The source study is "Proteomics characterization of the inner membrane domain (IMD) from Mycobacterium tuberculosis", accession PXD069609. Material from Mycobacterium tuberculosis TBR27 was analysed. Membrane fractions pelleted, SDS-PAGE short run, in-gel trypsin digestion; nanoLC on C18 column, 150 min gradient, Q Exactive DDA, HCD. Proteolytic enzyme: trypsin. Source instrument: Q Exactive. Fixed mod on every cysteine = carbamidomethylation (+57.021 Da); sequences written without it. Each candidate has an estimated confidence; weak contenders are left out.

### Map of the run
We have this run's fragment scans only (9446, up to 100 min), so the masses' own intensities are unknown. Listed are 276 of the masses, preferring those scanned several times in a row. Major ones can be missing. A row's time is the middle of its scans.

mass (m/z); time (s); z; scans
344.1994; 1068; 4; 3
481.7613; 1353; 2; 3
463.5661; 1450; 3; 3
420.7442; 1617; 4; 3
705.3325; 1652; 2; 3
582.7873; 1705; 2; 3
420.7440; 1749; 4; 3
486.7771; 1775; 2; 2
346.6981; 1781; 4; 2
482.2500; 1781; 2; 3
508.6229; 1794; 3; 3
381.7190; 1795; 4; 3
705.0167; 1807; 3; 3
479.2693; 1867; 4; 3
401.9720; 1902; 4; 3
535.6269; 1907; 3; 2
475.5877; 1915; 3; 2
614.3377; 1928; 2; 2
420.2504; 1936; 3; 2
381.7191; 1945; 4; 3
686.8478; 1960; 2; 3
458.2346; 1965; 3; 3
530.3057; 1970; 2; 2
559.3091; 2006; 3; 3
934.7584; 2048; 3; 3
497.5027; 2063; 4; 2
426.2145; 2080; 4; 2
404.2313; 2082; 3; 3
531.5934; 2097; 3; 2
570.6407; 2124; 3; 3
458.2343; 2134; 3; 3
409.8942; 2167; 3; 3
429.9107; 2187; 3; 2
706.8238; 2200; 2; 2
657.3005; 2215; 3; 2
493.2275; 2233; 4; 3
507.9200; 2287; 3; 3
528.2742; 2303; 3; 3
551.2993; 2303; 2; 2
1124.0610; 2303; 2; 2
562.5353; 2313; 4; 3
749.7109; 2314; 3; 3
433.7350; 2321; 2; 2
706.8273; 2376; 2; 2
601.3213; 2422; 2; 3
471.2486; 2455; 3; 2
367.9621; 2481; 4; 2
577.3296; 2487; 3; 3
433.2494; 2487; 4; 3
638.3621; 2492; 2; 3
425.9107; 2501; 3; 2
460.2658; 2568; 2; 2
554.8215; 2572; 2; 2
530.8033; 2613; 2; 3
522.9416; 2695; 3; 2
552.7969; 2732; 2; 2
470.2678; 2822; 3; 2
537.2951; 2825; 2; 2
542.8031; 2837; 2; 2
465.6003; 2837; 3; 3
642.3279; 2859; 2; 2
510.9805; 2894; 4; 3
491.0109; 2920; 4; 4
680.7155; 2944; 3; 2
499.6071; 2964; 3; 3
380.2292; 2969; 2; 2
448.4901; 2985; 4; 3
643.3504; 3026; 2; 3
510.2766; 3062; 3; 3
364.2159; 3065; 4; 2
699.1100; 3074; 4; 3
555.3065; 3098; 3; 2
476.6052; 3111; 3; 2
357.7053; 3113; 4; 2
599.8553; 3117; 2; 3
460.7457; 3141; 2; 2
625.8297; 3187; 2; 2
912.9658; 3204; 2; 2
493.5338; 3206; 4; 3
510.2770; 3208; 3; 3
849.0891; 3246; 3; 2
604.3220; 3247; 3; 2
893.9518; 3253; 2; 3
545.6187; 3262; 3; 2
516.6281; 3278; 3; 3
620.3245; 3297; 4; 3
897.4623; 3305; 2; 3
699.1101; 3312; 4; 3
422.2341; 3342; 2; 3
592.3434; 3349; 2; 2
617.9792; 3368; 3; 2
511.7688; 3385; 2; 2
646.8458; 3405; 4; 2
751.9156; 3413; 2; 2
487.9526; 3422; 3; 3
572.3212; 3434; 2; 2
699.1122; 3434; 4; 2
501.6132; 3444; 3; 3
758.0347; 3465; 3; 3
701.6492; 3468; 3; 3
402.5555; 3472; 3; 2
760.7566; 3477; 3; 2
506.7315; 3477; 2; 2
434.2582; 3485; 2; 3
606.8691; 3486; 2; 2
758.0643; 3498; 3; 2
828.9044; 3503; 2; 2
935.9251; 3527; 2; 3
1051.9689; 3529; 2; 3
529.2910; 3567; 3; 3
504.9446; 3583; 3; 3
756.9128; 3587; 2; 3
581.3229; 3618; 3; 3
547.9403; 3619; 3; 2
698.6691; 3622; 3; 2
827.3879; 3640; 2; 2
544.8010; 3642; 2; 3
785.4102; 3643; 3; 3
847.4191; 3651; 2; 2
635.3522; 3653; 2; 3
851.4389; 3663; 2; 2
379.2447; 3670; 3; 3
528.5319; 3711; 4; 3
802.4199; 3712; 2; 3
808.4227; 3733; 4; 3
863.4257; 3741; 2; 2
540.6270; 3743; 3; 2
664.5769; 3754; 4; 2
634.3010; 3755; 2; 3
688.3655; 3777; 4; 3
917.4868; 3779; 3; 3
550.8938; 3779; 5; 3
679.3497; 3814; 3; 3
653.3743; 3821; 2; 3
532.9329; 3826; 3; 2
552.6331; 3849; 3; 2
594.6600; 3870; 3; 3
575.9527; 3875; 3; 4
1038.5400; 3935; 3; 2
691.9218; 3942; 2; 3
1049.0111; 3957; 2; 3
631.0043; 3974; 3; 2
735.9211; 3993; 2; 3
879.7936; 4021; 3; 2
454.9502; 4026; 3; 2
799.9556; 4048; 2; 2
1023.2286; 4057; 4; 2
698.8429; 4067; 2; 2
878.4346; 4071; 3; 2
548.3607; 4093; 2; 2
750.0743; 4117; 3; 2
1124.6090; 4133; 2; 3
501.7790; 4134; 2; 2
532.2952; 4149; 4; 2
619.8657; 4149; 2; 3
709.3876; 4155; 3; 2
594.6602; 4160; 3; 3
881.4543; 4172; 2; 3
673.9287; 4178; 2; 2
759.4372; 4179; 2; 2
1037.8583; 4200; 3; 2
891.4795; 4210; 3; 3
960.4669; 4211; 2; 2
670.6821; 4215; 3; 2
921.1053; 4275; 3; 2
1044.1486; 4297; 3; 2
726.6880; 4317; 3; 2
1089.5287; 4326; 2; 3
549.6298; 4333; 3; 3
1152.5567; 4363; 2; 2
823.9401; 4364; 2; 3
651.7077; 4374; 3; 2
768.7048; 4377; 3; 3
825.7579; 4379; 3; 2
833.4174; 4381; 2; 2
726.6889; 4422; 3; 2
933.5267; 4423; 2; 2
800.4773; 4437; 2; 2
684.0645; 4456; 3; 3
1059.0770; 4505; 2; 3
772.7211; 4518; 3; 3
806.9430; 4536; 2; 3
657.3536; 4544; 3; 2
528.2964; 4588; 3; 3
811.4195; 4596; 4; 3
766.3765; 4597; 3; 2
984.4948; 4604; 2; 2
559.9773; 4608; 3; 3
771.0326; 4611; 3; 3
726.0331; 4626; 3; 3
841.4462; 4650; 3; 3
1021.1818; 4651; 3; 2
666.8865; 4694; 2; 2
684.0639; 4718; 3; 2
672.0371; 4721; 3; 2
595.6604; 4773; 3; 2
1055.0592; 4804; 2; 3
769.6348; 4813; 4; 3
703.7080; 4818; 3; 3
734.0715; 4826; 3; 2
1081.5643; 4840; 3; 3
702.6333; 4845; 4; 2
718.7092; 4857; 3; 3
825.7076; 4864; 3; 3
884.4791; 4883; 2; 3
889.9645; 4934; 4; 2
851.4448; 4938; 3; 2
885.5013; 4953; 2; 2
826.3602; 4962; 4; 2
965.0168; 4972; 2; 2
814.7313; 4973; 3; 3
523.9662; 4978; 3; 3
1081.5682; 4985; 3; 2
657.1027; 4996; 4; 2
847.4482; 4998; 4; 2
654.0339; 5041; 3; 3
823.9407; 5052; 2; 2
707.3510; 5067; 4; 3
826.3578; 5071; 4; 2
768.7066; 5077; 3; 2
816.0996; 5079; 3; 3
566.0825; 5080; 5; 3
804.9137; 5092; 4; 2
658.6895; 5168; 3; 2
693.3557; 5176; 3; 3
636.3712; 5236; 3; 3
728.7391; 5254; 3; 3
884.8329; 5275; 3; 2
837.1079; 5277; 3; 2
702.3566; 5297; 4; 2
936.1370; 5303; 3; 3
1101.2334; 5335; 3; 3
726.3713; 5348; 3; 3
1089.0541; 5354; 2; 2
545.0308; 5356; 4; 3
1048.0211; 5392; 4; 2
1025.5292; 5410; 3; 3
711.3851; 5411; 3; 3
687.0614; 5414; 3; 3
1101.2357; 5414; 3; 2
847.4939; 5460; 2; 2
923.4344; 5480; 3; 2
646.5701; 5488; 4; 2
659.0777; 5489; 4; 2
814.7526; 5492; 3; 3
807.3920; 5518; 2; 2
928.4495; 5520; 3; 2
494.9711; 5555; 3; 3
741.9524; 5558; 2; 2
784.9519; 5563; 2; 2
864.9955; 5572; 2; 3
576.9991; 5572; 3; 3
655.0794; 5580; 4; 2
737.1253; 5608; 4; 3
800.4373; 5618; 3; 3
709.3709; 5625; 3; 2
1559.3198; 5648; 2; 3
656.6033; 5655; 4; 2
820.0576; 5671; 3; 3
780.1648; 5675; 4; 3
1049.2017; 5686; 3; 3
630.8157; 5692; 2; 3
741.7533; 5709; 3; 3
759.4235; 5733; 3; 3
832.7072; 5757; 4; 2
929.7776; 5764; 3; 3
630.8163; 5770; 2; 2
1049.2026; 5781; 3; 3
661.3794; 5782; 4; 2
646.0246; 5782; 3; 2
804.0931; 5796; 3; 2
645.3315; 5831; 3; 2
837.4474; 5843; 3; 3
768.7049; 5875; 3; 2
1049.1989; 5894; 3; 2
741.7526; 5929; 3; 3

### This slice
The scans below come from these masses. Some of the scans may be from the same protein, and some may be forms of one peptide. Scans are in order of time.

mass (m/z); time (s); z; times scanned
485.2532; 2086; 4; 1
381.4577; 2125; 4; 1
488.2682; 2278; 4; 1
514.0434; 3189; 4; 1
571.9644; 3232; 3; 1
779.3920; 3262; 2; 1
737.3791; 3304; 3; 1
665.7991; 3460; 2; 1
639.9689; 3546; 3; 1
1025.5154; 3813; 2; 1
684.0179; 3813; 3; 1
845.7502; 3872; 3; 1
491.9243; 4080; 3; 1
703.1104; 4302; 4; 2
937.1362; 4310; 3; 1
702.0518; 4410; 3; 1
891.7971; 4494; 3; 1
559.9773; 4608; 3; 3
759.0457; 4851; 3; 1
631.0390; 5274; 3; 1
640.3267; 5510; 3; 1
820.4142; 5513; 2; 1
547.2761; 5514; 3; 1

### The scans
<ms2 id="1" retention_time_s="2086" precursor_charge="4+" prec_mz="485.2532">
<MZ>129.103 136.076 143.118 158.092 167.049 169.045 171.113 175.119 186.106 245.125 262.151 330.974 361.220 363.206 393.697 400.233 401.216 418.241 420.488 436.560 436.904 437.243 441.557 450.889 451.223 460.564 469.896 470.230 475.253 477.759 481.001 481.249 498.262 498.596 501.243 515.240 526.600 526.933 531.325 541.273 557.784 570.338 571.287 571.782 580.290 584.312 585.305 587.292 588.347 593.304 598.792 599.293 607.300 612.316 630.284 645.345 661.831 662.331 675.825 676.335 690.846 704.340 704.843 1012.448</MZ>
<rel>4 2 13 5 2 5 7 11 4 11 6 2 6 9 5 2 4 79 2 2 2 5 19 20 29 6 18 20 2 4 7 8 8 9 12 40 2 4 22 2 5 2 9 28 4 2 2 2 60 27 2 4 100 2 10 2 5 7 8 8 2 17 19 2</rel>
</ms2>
Proposed sequence: SGDRVDRNEIAHGLGVSR
Chance of being right: 0.99
Fragment matches: b11 2+ = 607.300; y4 = 418.241; y6 = 588.347; internal-EIAH = 451.223; b10 2+ = 571.782; y5 = 531.325; b12 3+ = 450.889; b13 3+ 13C = 470.230; b13 2+ 13C = 704.843; b13 3+ = 469.896; b13 2+ = 704.340; internal-GL-CO = 143.118; y1 = 175.119; y2-NH3 = 245.125; b6 = 630.284; y7 2+ = 363.206; precursor-NH3 4+ 13C = 481.249; b12 2+ 13C = 676.335; b12 2+ = 675.825; precursor-NH3 4+ = 481.001; internal-GL = 171.113; y2 = 262.151; y3 = 361.220; y1-NH3 = 158.092; b7 2+ = 393.697; y4-NH3 = 401.216; b15 3+ 13C = 526.933; b15 3+ = 526.600; y15 4+ = 420.488; b11-NH3 2+ = 598.792; y4-H2O = 400.233; y6-H2O = 570.338; y13 3+ = 475.253; b9-NH3 = 1012.448

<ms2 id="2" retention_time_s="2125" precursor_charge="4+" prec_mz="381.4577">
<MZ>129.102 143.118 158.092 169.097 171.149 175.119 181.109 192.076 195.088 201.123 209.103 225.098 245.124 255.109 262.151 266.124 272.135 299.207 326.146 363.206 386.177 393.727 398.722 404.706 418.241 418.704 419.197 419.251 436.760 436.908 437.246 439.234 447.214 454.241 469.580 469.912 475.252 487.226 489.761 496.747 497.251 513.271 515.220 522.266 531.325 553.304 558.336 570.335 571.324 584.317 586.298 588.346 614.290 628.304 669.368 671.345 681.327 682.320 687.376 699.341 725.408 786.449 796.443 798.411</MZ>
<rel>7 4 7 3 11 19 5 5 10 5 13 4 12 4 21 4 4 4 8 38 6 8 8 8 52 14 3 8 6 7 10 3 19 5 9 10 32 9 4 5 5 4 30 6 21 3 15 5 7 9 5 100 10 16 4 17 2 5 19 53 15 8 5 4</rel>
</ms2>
Compared with scan 1, this peptide measures about 415.18 Da lighter. The peaks in common include scan 1's y1, y2, y4, y5, y6, y7 2+ and y13 3+. Moved by the same mass, divided by the ion's charge: that scan's b13 2+ to 496.747 (b9 2+ here).
Proposed sequence: VDRNEIAHGLGVSR
Chance of being right: 0.99
Fragment matches: y6 = 588.346; y4 = 418.241; y7 2+ = 363.206; y13 3+ = 475.252; internal-DRNE = 515.220; y2 = 262.151; y5 = 531.325; y1 = 175.119; y7 = 725.408; internal-AH = 209.103; y2-NH3 = 245.124; internal-HG = 195.088; b5 = 614.290; y12 3+ 13C = 437.246; y8 2+ = 398.722; y4 13C = 419.251; y6-NH3 = 571.324; y1-NH3 = 158.092; y12 3+ = 436.908; internal-DRN = 386.177; a5 = 586.298; b9 2+ 13C = 497.251; internal-AH-CO = 181.109; b9 2+ = 496.747; y6-H2O = 570.335; y8 = 796.443; b7 = 798.411; internal-DR = 272.135; internal-AHG = 266.124; internal-RNEI = 513.271

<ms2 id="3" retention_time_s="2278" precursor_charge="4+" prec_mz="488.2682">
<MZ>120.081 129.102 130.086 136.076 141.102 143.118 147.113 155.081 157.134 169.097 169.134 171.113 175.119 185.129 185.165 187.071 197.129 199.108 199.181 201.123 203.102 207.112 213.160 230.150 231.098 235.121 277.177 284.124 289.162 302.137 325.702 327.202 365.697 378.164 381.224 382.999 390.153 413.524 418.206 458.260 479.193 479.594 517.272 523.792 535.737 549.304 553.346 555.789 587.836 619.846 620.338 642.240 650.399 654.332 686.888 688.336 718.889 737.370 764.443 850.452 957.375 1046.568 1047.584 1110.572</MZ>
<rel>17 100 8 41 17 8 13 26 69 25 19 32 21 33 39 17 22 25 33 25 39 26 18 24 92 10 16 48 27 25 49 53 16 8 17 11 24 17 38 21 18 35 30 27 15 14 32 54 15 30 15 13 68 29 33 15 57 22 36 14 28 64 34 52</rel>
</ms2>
Proposed sequence: IATEVPTKPVIM[Oxidation]HVEGGR
Chance of being right: 0.99
Fragment matches: a2 = 157.134; y10-CH4SO = 1046.568; y13 2+ = 718.889; y10 2+ = 555.789; internal-PTK = 327.202; y10 = 1110.572; internal-ATE-H2O = 284.124; y4 = 418.206; y13 3+ = 479.594; y10-CH4SO 13C = 1047.584; y13-CH4SO 2+ = 686.888; b2 = 185.129; y5 = 517.272; y6 = 654.332; y3 = 289.162; y10-CH4SO 2+ = 523.792; internal-ATE = 302.137; y7-CH4SO = 737.370; y1 = 175.119; y8-CH4SO = 850.452

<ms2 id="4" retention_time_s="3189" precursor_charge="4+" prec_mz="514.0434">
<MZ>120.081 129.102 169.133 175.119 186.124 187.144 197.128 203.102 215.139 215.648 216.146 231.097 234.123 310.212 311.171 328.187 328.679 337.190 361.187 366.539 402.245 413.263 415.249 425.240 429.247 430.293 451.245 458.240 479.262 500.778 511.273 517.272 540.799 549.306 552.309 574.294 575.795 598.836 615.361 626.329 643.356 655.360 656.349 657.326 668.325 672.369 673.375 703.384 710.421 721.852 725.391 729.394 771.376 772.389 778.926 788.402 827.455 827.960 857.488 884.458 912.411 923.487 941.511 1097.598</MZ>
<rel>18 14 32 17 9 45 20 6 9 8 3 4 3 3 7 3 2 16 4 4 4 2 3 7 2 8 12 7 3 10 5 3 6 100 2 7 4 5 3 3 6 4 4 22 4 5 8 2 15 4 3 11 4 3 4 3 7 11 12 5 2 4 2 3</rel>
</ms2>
Proposed sequence: TLGKPVNFVPVIDQDVRR
Chance of being right: 0.99
Fragment matches: y9 2+ = 549.306; a2 = 187.144; b2-H2O = 197.128; F immonium = 120.081; y1 = 175.119; y5 2+ = 337.190; b7 = 710.421; y7 2+ = 451.245; b8 = 857.488; y14 2+ 13C = 827.960; y12 2+ = 729.394; y8 2+ = 500.778; b2 = 215.139; internal-GK = 186.124; y5 = 673.375; y3 2+ = 215.648; y3 = 430.293; y14 2+ = 827.455; internal-PVN = 311.171; internal-PVNF = 458.240; internal-PVID = 425.240; y9-NH3 2+ = 540.799; y10 2+ = 598.836; y7-NH3 = 884.458; y11 2+ = 672.369; y9 3+ = 366.539; y5-NH3 = 656.349; internal-PVIDQD = 668.325; y6-NH3 = 771.376; y13 2+ = 778.926; internal-VNF = 361.187; y5-H2O = 655.360; y5-H2O 2+ = 328.187; y9 = 1097.598; y3 2+ 13C = 216.146; internal-PVI = 310.212; y6-NH3 13C = 772.389; y6 = 788.402; b8 2+ = 429.247; y5-NH3 2+ = 328.679; y3-NH3 = 413.263

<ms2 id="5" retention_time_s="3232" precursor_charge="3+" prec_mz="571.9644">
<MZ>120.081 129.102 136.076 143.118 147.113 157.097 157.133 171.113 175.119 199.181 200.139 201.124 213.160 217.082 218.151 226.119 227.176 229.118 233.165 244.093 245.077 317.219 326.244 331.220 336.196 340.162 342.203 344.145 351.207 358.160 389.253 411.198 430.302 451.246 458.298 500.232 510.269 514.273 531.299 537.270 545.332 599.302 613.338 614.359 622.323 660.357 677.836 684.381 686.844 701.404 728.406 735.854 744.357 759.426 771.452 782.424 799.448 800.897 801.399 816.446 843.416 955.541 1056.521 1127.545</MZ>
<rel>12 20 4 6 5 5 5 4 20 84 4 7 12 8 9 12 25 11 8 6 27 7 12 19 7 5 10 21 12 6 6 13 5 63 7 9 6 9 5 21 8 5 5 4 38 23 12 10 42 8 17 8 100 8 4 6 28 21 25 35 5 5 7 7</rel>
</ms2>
Proposed sequence: LLDEVAGDAEAVAERR
Chance of being right: 0.99
Fragment matches: y14 2+ = 744.357; a2 = 199.181; y8 2+ = 451.246; y13 2+ = 686.844; y12 2+ = 622.323; internal-DE = 245.077; b2 = 227.176; y15 2+ 13C = 801.399; y15 2+ = 800.897; y10 2+ = 537.270; internal-DEV = 344.145; y1 = 175.119; y2 = 331.220; y6 2+ = 351.207; y13-H2O 2+ = 677.836; internal-LD = 229.118; b3 = 342.203; y6-NH3 = 684.381; y4-NH3 = 514.273; internal-DE-CO = 217.082; y6 = 701.404; internal-LD-CO = 201.124; y11-NH3 = 1127.545; internal-VA-CO = 143.118; internal-AGD = 244.093; internal-LDE = 358.160; y4 = 531.299; y5-NH3 = 613.338; internal-VA = 171.113

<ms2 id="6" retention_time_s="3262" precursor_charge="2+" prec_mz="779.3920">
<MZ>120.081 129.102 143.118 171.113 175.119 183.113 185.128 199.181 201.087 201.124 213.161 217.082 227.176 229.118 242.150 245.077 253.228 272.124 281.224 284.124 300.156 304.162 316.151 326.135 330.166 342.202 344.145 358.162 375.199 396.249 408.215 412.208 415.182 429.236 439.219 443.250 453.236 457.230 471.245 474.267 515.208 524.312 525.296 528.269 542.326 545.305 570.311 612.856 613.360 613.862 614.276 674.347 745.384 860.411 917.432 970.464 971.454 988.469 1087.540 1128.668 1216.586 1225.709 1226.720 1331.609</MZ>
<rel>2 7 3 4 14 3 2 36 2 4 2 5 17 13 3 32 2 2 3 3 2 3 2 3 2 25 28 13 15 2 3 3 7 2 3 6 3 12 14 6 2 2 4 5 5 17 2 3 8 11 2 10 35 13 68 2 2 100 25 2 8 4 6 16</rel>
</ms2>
Against scan 5, the neutral mass is about 156.10 Da lighter. Recurring here: that scan's b2, b3 and y1. Moved by the same mass: scan 5's y4 to 375.199 (y3 here), y6 to 545.305 (y5 here).
Proposed sequence: LLDEVAGDAEAVAER
Chance of being right: 0.99
Fragment matches: y10 = 988.469; y9 = 917.432; a2 = 199.181; y7 = 745.384; internal-DE = 245.077; internal-DEV = 344.145; y11 = 1087.540; b3 = 342.202; y5 = 545.305; b2 = 227.176; y13 = 1331.609; y3 = 375.199; b4 = 471.245; y1 = 175.119; internal-LD = 229.118; internal-LDE = 358.162; y8 = 860.411; internal-LDEV = 457.230; y6 = 674.347; y12 = 1216.586; internal-DEVA = 415.182; a4 = 443.250; y4 = 474.267; a5 = 542.326; internal-DE-CO = 217.082; internal-LD-CO = 201.124; internal-VA = 171.113; y2 = 304.162; internal-AVA = 242.150; internal-DEV-H2O = 326.135; internal-VA-CO = 143.118; b4-H2O = 453.236; internal-EVA = 300.156; internal-AE = 201.087; b5 = 570.311; internal-AEA = 272.124; y10-H2O 13C = 971.454; y10-H2O = 970.464

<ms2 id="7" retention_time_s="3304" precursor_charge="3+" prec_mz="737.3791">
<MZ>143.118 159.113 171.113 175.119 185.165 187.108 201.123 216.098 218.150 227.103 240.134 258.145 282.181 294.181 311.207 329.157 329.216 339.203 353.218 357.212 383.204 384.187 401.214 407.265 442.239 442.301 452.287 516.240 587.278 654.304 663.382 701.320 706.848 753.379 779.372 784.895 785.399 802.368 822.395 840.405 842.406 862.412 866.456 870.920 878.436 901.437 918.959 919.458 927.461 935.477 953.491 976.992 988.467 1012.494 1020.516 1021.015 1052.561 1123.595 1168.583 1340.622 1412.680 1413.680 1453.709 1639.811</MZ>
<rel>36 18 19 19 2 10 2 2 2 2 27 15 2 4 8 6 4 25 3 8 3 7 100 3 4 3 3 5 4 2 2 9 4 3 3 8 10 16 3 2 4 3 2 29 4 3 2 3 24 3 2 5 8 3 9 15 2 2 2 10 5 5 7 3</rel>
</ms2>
Proposed sequence: GISVLGDRPPMVSVTNADPER
Chance of being right: 0.99
Fragment matches: y3 = 401.214; a2 = 143.118; y16 2+ = 870.920; b3-H2O = 240.134; b4-H2O = 339.203; y17 2+ = 927.461; b2 = 171.113; y1 = 175.119; internal-SV-CO = 159.113; y7 = 802.368; b3 = 258.145; y19 2+ 13C = 1021.015; internal-SV = 187.108; y14 2+ 13C = 785.399; y19 2+ = 1020.516; y6 = 701.320; b4 = 357.212; y14 2+ = 784.895; y9 = 988.467; y3-NH3 = 384.187; internal-GDR = 329.157; y13 13C = 1413.680; y4 = 516.240; y18 2+ = 976.992; y13 = 1412.680; y5 = 587.278; internal-LGDR = 442.239; a4 = 329.216; y13 2+ = 706.848; y15 2+ = 842.406; y16-NH3 2+ = 862.412; y8 = 901.437; y3-H2O = 383.204; b5-H2O = 452.287; b11 = 1123.595; internal-IS = 201.123; internal-TN = 216.098; internal-PE = 227.103

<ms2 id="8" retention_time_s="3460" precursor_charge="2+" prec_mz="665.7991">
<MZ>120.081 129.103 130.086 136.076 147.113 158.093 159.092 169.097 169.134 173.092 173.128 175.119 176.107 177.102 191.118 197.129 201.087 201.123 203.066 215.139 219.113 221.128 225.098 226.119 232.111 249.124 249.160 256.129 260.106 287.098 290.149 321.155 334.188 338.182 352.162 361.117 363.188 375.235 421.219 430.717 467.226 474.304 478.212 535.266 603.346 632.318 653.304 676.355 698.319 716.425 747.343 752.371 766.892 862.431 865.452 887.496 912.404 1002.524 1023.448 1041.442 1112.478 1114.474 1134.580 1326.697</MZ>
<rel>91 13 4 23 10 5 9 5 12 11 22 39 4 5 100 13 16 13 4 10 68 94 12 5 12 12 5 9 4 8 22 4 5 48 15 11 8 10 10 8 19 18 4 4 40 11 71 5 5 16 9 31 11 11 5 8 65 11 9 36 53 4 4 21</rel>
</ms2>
Proposed sequence: AFAECVWEYR
Chance of being right: 0.99
Fragment matches: a2 = 191.118; F immonium = 120.081; y4 = 653.304; b2 = 219.113; y6 = 912.404; y8 = 1112.478; y2 = 338.182; y1 = 175.119; y7 = 1041.442; y5 = 752.371; Y immonium = 136.076; b3 = 290.149; y3 = 467.226; internal-AE = 201.087; internal-CV-CO = 232.111; internal-AE-CO = 173.092; internal-AEC = 361.117; W immonium = 159.092; y1-NH3 = 158.093; internal-CV = 260.106; y2-NH3 = 321.155

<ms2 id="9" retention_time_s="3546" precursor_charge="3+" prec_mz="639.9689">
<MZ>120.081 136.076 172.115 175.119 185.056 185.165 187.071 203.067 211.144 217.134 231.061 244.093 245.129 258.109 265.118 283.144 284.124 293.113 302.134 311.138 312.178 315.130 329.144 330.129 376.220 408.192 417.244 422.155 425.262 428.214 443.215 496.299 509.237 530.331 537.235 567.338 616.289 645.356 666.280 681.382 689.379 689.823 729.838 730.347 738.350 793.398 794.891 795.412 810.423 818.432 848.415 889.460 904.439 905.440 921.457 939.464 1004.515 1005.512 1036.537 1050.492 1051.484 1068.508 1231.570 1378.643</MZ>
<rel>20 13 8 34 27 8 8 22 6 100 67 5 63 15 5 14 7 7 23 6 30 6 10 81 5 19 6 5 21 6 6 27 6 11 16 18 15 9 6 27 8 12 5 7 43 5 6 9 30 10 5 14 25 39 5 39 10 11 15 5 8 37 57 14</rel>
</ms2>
Proposed sequence: DDVLPFYEEENAAIHR
Chance of being right: 0.99
Fragment matches: internal-PF-CO = 217.134; b3 = 330.129; b2 = 231.061; internal-PF = 245.129; y10 = 1231.570; y12 2+ = 738.350; y8 = 939.464; y9 = 1068.508; y1 = 175.119; y2 = 312.178; y7 = 810.423; y6 = 681.382; y4 = 496.299; a3 = 302.134; a2 = 203.067; y3 = 425.262; F immonium = 120.081; internal-PFY = 408.192; y5 = 567.338; internal-PFYE = 537.235; y10 2+ = 616.289; y11 = 1378.643; internal-FY-CO = 283.144; Y immonium = 136.076; y11 2+ = 689.823; y9-NH3 = 1051.484; internal-YE = 293.113; y12-NH3 2+ 13C = 730.347; internal-ENA = 315.130; internal-LP = 211.144; internal-PFYEE = 666.280; internal-FY = 311.138; y13 2+ = 794.891; b4 = 443.215; internal-EN = 244.093; internal-YEE = 422.155; y9-H2O = 1050.492; y12-NH3 2+ = 729.838; internal-YE-CO = 265.118; y7-NH3 = 793.398; y8-H2O = 921.457
Likely co-fragmented peptide: ADAAVAAGADVVGSDDLIER/3 at m/z 638.98, with b2 = 187.071; b3 = 258.109; b4 = 329.144; y3 = 417.244; b5 = 428.214; y4 = 530.331; y5 = 645.356; y8 = 904.439

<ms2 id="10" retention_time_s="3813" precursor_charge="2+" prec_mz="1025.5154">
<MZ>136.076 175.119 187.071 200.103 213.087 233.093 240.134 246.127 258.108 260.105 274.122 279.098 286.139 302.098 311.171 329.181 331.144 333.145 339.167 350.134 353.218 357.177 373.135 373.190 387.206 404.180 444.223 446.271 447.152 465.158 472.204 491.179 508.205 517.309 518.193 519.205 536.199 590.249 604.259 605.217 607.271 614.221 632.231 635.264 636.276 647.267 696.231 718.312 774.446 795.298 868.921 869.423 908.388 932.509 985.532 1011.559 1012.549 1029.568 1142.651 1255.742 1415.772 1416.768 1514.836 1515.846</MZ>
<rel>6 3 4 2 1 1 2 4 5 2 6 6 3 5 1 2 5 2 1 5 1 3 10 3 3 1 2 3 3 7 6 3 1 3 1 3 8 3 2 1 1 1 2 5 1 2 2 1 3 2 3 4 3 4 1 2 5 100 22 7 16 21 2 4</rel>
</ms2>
Proposed sequence: YDADAVCIIPGTASVAGITR
Chance of being right: 0.99
Fragment matches: y11 = 1029.568; y12 = 1142.651; y14 13C = 1416.768; y14 = 1415.772; internal-DADA = 373.135; b5 = 536.199; b4 = 465.158; y13 = 1255.742; internal-CI = 274.122; b2 = 279.098; Y immonium = 136.076; internal-DAD = 302.098; b6 = 635.264; internal-ADA = 258.108; b3 = 350.134; internal-AVC = 331.144; y11-NH3 = 1012.549; y15 13C = 1515.846; internal-CI-CO = 246.127; internal-DA = 187.071; y10 = 932.509; b4-H2O = 447.152; y5 = 517.309; b8 = 908.388; internal-ADAV = 357.177; y8 = 774.446; internal-VCI = 373.190; y4 = 446.271; internal-DAV = 286.139; internal-CII = 387.206; y1 = 175.119; y11-H2O = 1011.559; b7 = 795.298; y15 = 1514.836; internal-AVCI = 444.223; internal-ASVA = 329.181; internal-VC = 260.105; b6 13C = 636.276; a5 = 508.205; b5-H2O = 518.193; a6 = 607.271

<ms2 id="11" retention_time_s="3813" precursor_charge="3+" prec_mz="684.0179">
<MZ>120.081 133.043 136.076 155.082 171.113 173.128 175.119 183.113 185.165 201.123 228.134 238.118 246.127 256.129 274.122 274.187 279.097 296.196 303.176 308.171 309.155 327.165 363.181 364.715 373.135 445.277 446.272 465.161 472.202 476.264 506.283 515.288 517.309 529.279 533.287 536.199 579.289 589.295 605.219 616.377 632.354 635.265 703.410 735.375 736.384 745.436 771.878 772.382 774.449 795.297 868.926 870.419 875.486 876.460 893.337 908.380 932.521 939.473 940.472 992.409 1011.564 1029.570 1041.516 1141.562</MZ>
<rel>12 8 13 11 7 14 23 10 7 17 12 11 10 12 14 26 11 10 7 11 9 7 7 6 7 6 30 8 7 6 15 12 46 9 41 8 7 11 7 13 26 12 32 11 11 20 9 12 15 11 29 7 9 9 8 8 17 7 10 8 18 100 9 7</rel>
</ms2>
Same neutral mass as scan 10, at another charge and at about the same time. The peaks in common include that scan's b7, b8, y1, y4, y5, y8, y10 and y11.
Proposed sequence: YDADAVCIIPGTASVAGITR
Chance of being right: 0.90
Fragment matches: y11 = 1029.570; y5 = 517.309; y7 = 703.410; y4 = 446.272; y1 = 175.119; y11-H2O = 1011.564; y10 = 932.521; y8 = 774.449; y11-H2O 2+ = 506.283; internal-CI = 274.122; Y immonium = 136.076; y6 = 616.377; internal-VAG = 228.134; internal-PGT = 256.129; b6 = 635.265; y11 2+ = 515.288; b7 = 795.297; b2 = 279.097; internal-PG = 155.082; internal-PGT-H2O = 238.118; internal-CI-CO = 246.127; y9 = 875.486; C(cam) immonium = 133.043; b4 = 465.161; b5 = 536.199; b8 = 908.380; internal-PGTA = 327.165; internal-DADA = 373.135; internal-AV = 171.113

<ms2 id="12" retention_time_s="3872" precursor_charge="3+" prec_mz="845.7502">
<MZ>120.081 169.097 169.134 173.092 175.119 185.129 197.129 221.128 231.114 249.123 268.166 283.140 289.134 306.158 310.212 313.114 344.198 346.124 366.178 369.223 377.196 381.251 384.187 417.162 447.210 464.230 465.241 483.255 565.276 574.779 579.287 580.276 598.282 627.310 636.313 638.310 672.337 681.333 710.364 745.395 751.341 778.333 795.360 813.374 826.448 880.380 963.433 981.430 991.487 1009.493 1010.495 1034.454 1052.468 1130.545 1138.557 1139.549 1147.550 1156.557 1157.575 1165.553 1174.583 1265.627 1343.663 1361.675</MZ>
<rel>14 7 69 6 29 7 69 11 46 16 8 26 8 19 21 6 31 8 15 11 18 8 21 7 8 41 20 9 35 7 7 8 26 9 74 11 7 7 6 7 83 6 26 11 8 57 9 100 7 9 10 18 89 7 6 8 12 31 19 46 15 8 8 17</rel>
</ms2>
Proposed sequence: FTLPANTVDGGTPVIATEDATSAMR
Chance of being right: 0.99
Fragment matches: y9 = 981.430; y10 = 1052.468; y7 = 751.341; y6 = 636.313; internal-PV = 197.129; internal-PV-CO = 169.134; y8 = 880.380; y11 = 1165.553; b2-H2O = 231.114; y4 = 464.230; y5 = 565.276; b3-H2O = 344.198; b12-H2O = 1156.557; y1 = 175.119; internal-PANTVD = 598.282; y5 2+ = 283.140; internal-PVI = 310.212; internal-PANT = 384.187; y4 13C = 465.241; b12-H2O 13C = 1157.575; y2 = 306.158; y10-H2O = 1034.454; y3 = 377.196; y13 = 1361.675; b2 = 249.123; b12 = 1174.583; F immonium = 120.081; y11-H2O = 1147.550; a2 = 221.128; internal-PANTV = 483.255; b6-NH3 = 627.310; b8-H2O = 826.448; y13-H2O = 1343.663; y2-NH3 = 289.134; internal-TED = 346.124; internal-PVIA = 381.251; b7 = 745.395; y13-H2O 2+ = 672.337; internal-PA = 169.097; y13 2+ = 681.333; internal-IA = 185.129; internal-ATED = 417.162; internal-AT = 173.092

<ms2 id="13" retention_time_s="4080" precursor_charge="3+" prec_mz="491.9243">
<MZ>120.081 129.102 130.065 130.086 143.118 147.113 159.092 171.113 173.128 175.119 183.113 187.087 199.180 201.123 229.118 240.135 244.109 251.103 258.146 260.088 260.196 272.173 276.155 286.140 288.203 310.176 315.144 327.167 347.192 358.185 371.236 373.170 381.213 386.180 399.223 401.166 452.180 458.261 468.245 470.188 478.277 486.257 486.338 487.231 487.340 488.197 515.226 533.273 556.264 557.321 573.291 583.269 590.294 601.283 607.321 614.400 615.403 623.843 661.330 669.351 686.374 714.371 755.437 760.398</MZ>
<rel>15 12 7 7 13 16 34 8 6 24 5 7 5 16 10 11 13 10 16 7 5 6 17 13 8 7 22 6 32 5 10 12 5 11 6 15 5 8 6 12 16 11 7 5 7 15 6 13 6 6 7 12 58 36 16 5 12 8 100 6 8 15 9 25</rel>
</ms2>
Proposed sequence: LSDGIDIVAGWAEK
Chance of being right: 0.99
Fragment matches: y6 = 661.330; y5 = 590.294; b6 = 601.283; W immonium = 159.092; y3 = 347.192; y7 = 760.398; internal-AGW = 315.144; y2 = 276.155; y2-H2O = 258.146; b2 = 201.123; y1 = 147.113; internal-DGID = 401.166; b7 = 714.371; internal-DGI = 286.140; internal-GI-CO = 143.118; internal-GW = 244.109; y4 = 533.273; b6-H2O = 583.269; b4 = 373.170; y1-H2O = 129.102; b5 = 486.257; internal-AGWA = 386.180; internal-ID = 229.118; internal-GI = 171.113; a5 = 458.261; a7 = 686.374; a6 = 573.291; y1-NH3 = 130.086; internal-SDG = 260.088; internal-GIDI = 399.223; b5-H2O = 468.245; a2 = 173.128; b2-H2O = 183.113

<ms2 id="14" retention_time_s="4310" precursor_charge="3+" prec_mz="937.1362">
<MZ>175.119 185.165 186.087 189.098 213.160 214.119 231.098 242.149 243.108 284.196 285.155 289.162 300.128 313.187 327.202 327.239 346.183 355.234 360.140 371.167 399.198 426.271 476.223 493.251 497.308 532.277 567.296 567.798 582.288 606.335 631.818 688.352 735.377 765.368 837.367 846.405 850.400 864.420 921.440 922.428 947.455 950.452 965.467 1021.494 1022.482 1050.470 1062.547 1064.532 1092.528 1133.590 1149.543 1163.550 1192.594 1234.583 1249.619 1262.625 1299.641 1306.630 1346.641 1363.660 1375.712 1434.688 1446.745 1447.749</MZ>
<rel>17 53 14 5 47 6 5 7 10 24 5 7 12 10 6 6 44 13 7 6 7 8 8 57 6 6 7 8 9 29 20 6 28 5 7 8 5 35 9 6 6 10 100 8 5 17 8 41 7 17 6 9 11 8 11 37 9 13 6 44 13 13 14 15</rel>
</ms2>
Proposed sequence: IVAAAANAGHWAELAGGGQVTEEIFGNR
Chance of being right: 0.99
Fragment matches: y8 = 965.467; y4 = 493.251; a2 = 185.165; b2 = 213.160; y3 = 346.183; y13 = 1363.660; y9 = 1064.532; b13 = 1262.625; y7 = 864.420; y5 = 606.335; y6 = 735.377; b3 = 284.196; b13 2+ = 631.818; b12 = 1133.590; y1 = 175.119; b15 13C = 1447.749; internal-AN = 186.087; b15 = 1446.745; y12 = 1306.630; b14 = 1375.712; b4 = 355.234; y14 = 1434.688; internal-GGGQ = 300.128; y11 = 1249.619; y10 = 1192.594; internal-NAG = 243.108; internal-VAAA = 313.187; b11 = 1062.547; b5 = 426.271; y7-H2O = 846.405; y4-NH3 = 476.223; b12 2+ 13C = 567.798; internal-TEE = 360.140; b12 2+ = 567.296; y2 = 289.162; internal-VAA = 242.149; internal-AAA = 214.119; y8-H2O = 947.455; b6 = 497.308; y13-NH3 = 1346.641; a4 = 327.239; internal-TE = 231.098; internal-GQV = 285.155

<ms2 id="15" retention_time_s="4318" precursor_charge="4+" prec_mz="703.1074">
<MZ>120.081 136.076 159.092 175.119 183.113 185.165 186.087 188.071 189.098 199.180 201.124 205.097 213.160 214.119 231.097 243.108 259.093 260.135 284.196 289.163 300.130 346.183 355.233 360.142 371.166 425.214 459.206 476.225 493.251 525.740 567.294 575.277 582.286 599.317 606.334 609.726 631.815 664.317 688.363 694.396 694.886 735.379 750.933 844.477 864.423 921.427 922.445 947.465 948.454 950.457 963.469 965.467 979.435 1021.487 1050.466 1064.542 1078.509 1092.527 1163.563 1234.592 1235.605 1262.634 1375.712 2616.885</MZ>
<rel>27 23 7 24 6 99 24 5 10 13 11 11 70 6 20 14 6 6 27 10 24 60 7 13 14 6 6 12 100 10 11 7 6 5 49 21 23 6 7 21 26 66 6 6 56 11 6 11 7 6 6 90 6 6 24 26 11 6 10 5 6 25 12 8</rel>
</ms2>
Same neutral mass as scan 14, at another charge and at about the same time. Recurring here: that scan's y2, y3, y4, y5, y6, y7, y8 and y9.
Proposed sequence: IVAAAANAGHWAELAGGGQVTEEIFGNR
Chance of being right: 0.99
Fragment matches: y4 = 493.251; a2 = 185.165; y8 = 965.467; b2 = 213.160; y6 = 735.379; y3 = 346.183; y7 = 864.423; y5 = 606.334; F immonium = 120.081; b3 = 284.196; y9 = 1064.542; b13 = 1262.634; internal-GGGQ = 300.130; internal-AN = 186.087; y1 = 175.119; b13 2+ = 631.815; internal-TE = 231.097; internal-NAG = 243.108; internal-TEE = 360.142; b14 = 1375.712; y4-NH3 = 476.225; y8-H2O = 947.465; internal-FG = 205.097; internal-VT = 201.124; b12 2+ = 567.294; y2 = 289.163; b14 2+ = 688.363; b4 = 355.233; y8-NH3 = 948.454; W immonium = 159.092; internal-VT-H2O = 183.113; internal-AAA = 214.119; internal-VTEE = 459.206; internal-EE = 259.093

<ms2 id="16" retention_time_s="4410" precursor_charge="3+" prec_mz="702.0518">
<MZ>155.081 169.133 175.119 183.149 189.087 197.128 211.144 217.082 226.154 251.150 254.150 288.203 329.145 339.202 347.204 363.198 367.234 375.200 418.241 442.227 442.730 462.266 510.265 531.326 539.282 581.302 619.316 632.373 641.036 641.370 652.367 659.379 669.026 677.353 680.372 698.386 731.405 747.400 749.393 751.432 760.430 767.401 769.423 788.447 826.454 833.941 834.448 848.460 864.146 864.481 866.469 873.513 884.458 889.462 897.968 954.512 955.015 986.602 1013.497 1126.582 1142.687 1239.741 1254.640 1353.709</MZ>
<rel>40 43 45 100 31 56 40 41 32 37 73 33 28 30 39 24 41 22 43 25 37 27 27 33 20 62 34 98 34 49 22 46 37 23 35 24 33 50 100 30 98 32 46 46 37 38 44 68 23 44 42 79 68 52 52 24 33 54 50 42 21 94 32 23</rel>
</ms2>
Proposed sequence: VPIQEALVQLEHDGIVSTR
Chance of being right: 0.99
Fragment matches: y6 = 632.373; y8 = 884.458; b2 = 197.128; y16 2+ = 897.968; y16-NH3 2+ = 889.462; y7 = 747.400; y9 = 1013.497; y14 2+ = 769.423; y1 = 175.119; y15 2+ 13C = 834.448; a2 = 169.133; y10 = 1126.582; y15 2+ = 833.941; y8 2+ = 442.730; y18 3+ = 669.026; y11-NH3 2+ = 619.316; y17 2+ 13C = 955.015; y11 = 1254.640; internal-PIQ = 339.202; b7 = 751.432; internal-QEA = 329.145; y4 = 462.266; internal-IQEA = 442.227; y17 2+ = 954.512; y3 = 363.198; y12 = 1353.709; y12 2+ = 677.353; internal-PIQEAL = 652.367; internal-PIQEA = 539.282
Likely co-fragmented peptide: HLTSAAVSVPGVLLTQIAATR/3 at m/z 702.41, with b2 = 251.150; y3 = 347.204; y4 = 418.241; b5 = 510.265; y5 = 531.326; b6 = 581.302; y6 = 659.379; b7 = 680.372; y7 = 760.430; b8 = 767.401; b9 = 866.469; y8 = 873.513; y9 = 986.602; y11 = 1142.687; y12 = 1239.741

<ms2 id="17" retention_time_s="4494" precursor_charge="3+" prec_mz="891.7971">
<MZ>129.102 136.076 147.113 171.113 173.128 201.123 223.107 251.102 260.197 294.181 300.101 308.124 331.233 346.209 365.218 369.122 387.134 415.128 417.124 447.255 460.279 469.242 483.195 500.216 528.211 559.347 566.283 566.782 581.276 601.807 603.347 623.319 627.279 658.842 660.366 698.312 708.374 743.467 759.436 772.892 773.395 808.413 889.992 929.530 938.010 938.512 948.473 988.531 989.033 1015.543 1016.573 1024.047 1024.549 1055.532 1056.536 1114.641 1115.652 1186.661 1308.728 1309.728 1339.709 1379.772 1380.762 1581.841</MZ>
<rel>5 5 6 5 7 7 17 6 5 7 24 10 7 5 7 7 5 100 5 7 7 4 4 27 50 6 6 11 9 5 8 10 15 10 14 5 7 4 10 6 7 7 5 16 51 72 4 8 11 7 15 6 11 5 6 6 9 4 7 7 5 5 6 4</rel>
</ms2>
Proposed sequence: [Gln->pyro-Glu]-QGMDLVATPPVAMAGHSQGVLAVEALK
Chance of being right: 0.99
Fragment matches: b4 = 415.128; y19 2+ 13C = 938.512; y19 2+ = 938.010; b5 = 528.211; a5 = 500.216; b3 = 300.101; b6 = 627.279; y20 2+ 13C = 989.033; y21 2+ 13C = 1024.549; y20 2+ = 988.531; y4 = 460.279; internal-PPVA = 365.218; internal-PPV = 294.181; y13 13C = 1309.728; y13 = 1308.728; y3 = 331.233; y21-NH3 2+ = 1015.543; y11 = 1114.641; y21 2+ = 1024.047; y14 13C = 1380.762; y1 = 147.113; y5 = 559.347; internal-VA = 171.113; b7 = 698.312; y14 = 1379.772; a4 = 387.134; y1-H2O = 129.102; y2 = 260.197; y7 = 743.467; y16 = 1581.841
Likely co-fragmented peptide: TVSGAATATTAAAGAVGGAAVSGIVGGVTGAAK/3 at m/z 891.48, with b2 = 201.123; y4 = 346.209; y5 = 447.255; y7 = 603.347; y8 = 660.366; y9 = 759.436; y11 = 929.530; y12 = 1016.573; y13 = 1115.652; y14 = 1186.661

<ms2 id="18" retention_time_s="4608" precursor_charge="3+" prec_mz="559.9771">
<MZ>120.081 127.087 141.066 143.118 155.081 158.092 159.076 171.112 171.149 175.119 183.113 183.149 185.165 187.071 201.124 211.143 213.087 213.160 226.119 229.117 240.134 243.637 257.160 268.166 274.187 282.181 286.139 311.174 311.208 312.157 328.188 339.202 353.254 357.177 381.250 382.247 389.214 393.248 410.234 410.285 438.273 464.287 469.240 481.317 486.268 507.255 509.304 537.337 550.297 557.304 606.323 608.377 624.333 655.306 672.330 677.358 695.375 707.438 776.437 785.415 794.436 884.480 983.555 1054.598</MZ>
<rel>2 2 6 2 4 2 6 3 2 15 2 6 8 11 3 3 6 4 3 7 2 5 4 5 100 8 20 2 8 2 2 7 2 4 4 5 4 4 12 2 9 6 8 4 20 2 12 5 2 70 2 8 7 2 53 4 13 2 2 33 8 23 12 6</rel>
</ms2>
Proposed sequence: ADVAGPLAVVLDAPDVR
Chance of being right: 0.99
Fragment matches: y2 = 274.187; y5 = 557.304; y6 = 672.330; y7 = 785.415; y8 = 884.480; b3 = 286.139; y4 = 486.268; y1 = 175.119; b8 = 695.375; y9 = 983.555; b2 = 187.071; b9 = 794.436; internal-PLA = 282.181; internal-VL-CO = 185.165; y4-NH3 = 469.240; b7 = 624.333; internal-LD = 229.117; internal-AGPL = 339.202; y10 = 1054.598; a2 = 159.076; internal-PD = 213.087; internal-PL-CO = 183.149; y4 2+ = 243.637; internal-GPL = 268.166; internal-PLAV = 381.250; y2-NH3 = 257.160; internal-GP = 155.081; b8-H2O = 677.358; b4 = 357.177; internal-VL = 213.160; y3 = 389.214; internal-PL = 211.143; internal-VA = 171.112; internal-LD-CO = 201.124; internal-AGP = 226.119; internal-VLD = 328.188; internal-VA-CO = 143.118; internal-PDV = 312.157; internal-GP-CO = 127.087; y1-NH3 = 158.092; b7-H2O = 606.323; y6-NH3 = 655.306

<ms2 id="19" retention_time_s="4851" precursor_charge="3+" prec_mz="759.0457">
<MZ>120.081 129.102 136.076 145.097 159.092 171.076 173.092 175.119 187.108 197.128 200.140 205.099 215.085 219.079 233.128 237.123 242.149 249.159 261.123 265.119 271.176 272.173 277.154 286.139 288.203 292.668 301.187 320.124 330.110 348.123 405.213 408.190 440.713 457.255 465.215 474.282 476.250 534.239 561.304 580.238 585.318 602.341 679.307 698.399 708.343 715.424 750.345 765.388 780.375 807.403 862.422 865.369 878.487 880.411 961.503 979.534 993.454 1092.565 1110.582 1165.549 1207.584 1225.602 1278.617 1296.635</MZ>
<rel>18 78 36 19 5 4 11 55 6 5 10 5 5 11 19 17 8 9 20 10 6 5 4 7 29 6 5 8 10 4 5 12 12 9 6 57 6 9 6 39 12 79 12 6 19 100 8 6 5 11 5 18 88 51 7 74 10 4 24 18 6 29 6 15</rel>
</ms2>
Proposed sequence: TAKPYFGDVADMTYLQWLR
Chance of being right: 0.99
Fragment matches: y5 = 715.424; y6 = 878.487; y4 = 602.341; y7 = 979.534; y3 = 474.282; y1 = 175.119; b8 = 880.411; internal-PYFGD = 580.238; Y immonium = 136.076; y2 = 288.203; y9 = 1225.602; y8 = 1110.582; internal-PY = 261.123; a2 = 145.097; internal-PY-CO = 233.128; b11 = 1165.549; F immonium = 120.081; internal-TY-CO = 237.123; internal-PYFGDV = 679.307; b8 2+ = 440.713; y4-NH3 = 585.318; internal-PYF = 408.190; b2 = 173.092; internal-TY = 265.119; internal-DMT-H2O = 330.110; internal-AK = 200.140; y3-NH3 = 457.255; internal-YL-CO = 249.159; internal-LQ = 242.149; internal-FGD = 320.124; internal-DVA = 286.139; y5-NH3 = 698.399; internal-PYFG = 465.215; b7 = 765.388; y9-H2O = 1207.584; y2-NH3 = 271.176; b5 = 561.304; b3 = 301.187; internal-YLQ = 405.213; W immonium = 159.092; internal-FG = 205.099; internal-YL = 277.154; internal-DMT = 348.123; y8-H2O = 1092.565

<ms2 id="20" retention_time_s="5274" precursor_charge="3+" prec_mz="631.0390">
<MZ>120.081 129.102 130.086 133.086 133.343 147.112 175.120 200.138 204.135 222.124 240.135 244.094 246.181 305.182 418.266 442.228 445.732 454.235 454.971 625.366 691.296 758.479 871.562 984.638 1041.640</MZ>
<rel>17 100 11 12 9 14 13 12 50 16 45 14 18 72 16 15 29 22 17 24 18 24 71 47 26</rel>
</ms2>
Proposed sequence: EKDQVVAHILNLLLTGK
Chance of being right: 0.90
Fragment matches: y1-H2O = 129.102; y3 = 305.182; y8 = 871.562; y2 = 204.135; y9 = 984.638; b2-H2O = 240.135; precursor-NH3 3+ = 625.366; y7 = 758.479; b8 2+ = 454.235; y4 = 418.266; internal-DQVV = 442.228; y1 = 147.112; internal-DQ = 244.094; y1-NH3 = 130.086

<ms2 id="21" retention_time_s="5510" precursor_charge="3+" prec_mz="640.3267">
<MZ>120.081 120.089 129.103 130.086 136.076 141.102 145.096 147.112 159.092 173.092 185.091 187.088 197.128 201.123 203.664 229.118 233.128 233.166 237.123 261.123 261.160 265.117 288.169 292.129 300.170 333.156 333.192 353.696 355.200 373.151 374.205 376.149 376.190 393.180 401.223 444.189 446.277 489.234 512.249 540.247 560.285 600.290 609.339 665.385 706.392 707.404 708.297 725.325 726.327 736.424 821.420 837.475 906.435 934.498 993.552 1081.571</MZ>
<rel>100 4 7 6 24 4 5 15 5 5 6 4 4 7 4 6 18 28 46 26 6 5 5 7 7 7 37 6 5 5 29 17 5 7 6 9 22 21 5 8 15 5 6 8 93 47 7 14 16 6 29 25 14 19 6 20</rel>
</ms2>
Proposed sequence: TYQFNALFLDPYLWK
Chance of being right: 0.99
Fragment matches: F immonium = 120.081; y5 = 706.392; y5 13C = 707.404; a2 = 237.123; y2 = 333.192; y6 = 821.420; internal-PYL = 374.205; internal-LF-CO = 233.166; internal-PY = 261.123; Y immonium = 136.076; y3 = 446.277; internal-LDPY = 489.234; y8 = 1081.571; y7 = 934.498; internal-PY-CO = 233.128; b3-NH3 = 376.149; internal-PYLW = 560.285; y1 = 147.112; b6 = 725.325; b4 = 540.247; internal-LD-CO = 201.123; internal-LW = 300.170; y1-H2O = 129.103; b3 = 393.180; internal-FNA = 333.156; internal-YQ = 292.129; b6-NH3 = 708.297; internal-LF = 261.160; y5 2+ = 353.696; internal-LD = 229.118; y4 = 609.339; y1-NH3 = 130.086; b2 = 265.117; W immonium = 159.092; a4 = 512.249; internal-FLD = 376.190

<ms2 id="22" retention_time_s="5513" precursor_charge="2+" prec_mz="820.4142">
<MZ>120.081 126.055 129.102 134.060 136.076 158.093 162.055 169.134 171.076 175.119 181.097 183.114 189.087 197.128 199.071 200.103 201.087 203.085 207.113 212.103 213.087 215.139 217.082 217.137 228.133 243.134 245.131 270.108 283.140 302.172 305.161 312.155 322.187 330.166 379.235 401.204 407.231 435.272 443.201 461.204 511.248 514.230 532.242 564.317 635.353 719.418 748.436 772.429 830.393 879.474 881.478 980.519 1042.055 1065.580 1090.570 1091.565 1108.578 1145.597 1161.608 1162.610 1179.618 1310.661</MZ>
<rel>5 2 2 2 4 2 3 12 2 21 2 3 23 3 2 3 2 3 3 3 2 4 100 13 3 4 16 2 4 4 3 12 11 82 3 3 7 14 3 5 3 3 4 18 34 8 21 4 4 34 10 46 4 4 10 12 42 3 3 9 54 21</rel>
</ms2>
Proposed sequence: SELMAQTMLAELFR
Chance of being right: 0.99
Fragment matches: b2 = 217.082; b3 = 330.166; y10 = 1179.618; y8 = 980.519; y9 = 1108.578; y7 = 879.474; y5 = 635.353; a2 = 189.087; y6 = 748.436; y11 = 1310.661; y1 = 175.119; y4 = 564.317; internal-LM = 245.131; y3 = 435.272; internal-LM-CO = 217.137; y9-NH3 = 1091.565; b3-H2O = 312.155; y2 = 322.187; y9-H2O = 1090.570; b4 = 461.204; F immonium = 120.081; internal-EL-CO = 215.139; internal-EL = 243.134; b5 = 532.242; a3 = 302.172; y10-H2O = 1161.608; b5-H2O = 514.230; b4-H2O = 443.201; y2-NH3 = 305.161; internal-MA = 203.085; internal-AQ = 200.103; b2-H2O = 199.071; internal-AE = 201.087; y1-NH3 = 158.093

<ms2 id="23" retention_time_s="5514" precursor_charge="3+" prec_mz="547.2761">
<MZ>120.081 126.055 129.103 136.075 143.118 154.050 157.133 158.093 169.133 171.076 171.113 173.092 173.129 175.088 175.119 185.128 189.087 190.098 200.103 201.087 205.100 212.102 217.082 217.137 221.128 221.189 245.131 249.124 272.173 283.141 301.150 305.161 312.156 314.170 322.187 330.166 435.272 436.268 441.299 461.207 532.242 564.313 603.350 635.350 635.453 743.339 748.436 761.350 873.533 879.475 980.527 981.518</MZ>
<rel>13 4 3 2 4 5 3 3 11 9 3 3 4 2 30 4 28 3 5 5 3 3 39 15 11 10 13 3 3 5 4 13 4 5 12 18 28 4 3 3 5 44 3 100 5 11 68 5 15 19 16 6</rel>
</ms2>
The same neutral mass as scan 22, at another charge and at about the same time. The peaks in common include that scan's y1, y2, y3, y4, y5, y6, y7 and y8.
Proposed sequence: SELMAQTMLAELFR
Chance of being right: 0.99
Fragment matches: y5 = 635.350; y6 = 748.436; y4 = 564.313; b2 = 217.082; y1 = 175.119; y3 = 435.272; a2 = 189.087; y7 = 879.475; b3 = 330.166; y8 = 980.527; internal-LM-CO = 217.137; y2-NH3 = 305.161; internal-LM = 245.131; F immonium = 120.081; y2 = 322.187; b7-H2O = 743.339; y8 13C = 981.518; b5 = 532.242; internal-AE = 201.087; internal-LAE = 314.170; internal-AQ = 200.103; b7 = 761.350; internal-AQT-H2O = 283.141; internal-AQT = 301.150; internal-LA = 185.128; y3 13C = 436.268; b3-H2O = 312.156; internal-LA-CO = 157.133; b4 = 461.207; y1-NH3 = 158.093; internal-AE-CO = 173.092

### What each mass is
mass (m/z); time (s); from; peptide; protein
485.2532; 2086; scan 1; SGDRVDRNEIAHGLGVSR; Rv0043c
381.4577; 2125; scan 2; VDRNEIAHGLGVSR; Rv0043c
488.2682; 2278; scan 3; IATEVPTKPVIM[Oxidation]HVEGGR; fas
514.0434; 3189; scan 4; TLGKPVNFVPVIDQDVRR; fas
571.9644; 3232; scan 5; LLDEVAGDAEAVAERR; fas
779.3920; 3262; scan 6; LLDEVAGDAEAVAER; fas
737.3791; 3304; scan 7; GISVLGDRPPMVSVTNADPER; fas
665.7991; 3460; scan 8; AFAECVWEYR; Rv0043c
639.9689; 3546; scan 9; DDVLPFYEEENAAIHR; Rv0043c
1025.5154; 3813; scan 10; YDADAVCIIPGTASVAGITR; fas
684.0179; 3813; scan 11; YDADAVCIIPGTASVAGITR; fas
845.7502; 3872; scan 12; FTLPANTVDGGTPVIATEDATSAMR; fas
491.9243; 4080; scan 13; LSDGIDIVAGWAEK; fas
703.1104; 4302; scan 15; IVAAAANAGHWAELAGGGQVTEEIFGNR; fas
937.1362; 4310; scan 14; IVAAAANAGHWAELAGGGQVTEEIFGNR; fas
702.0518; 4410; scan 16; VPIQEALVQLEHDGIVSTR; Rv0043c
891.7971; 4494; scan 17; [Gln->pyro-Glu]-QGMDLVATPPVAMAGHSQGVLAVEALK; fas
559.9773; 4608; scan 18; ADVAGPLAVVLDAPDVR; fas
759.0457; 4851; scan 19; TAKPYFGDVADMTYLQWLR; fas
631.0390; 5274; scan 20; EKDQVVAHILNLLLTGK; Rv0043c
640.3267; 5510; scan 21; TYQFNALFLDPYLWK; fas
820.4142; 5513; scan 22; SELMAQTMLAELFR; Rv0043c
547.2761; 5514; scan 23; SELMAQTMLAELFR; Rv0043c

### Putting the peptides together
- Scans 1, 2, 8, 9, 16, 20, 22 and 23: 7 peptides of Uncharacterized HTH-type transcriptional regulator Rv0043c (Rv0043c, P9WMG9). These scans cover residues 9-25, 28-64, 124-133, 169-184 and 198-211 of its 244 residues.
- Scans 3, 4, 5, 6, 7, 10, 11, 12, 13, 14, 15, 17, 18, 19 and 21: 13 peptides of Fatty acid synthase (fas, A0ABD4PYJ0). These scans cover residues 133-159, 187-207, 291-304, 434-461, 474-488, 553-570, 698-713, 723-741, 838-855, 870-889, 927-943 and 1004-1028 of its 3069 residues.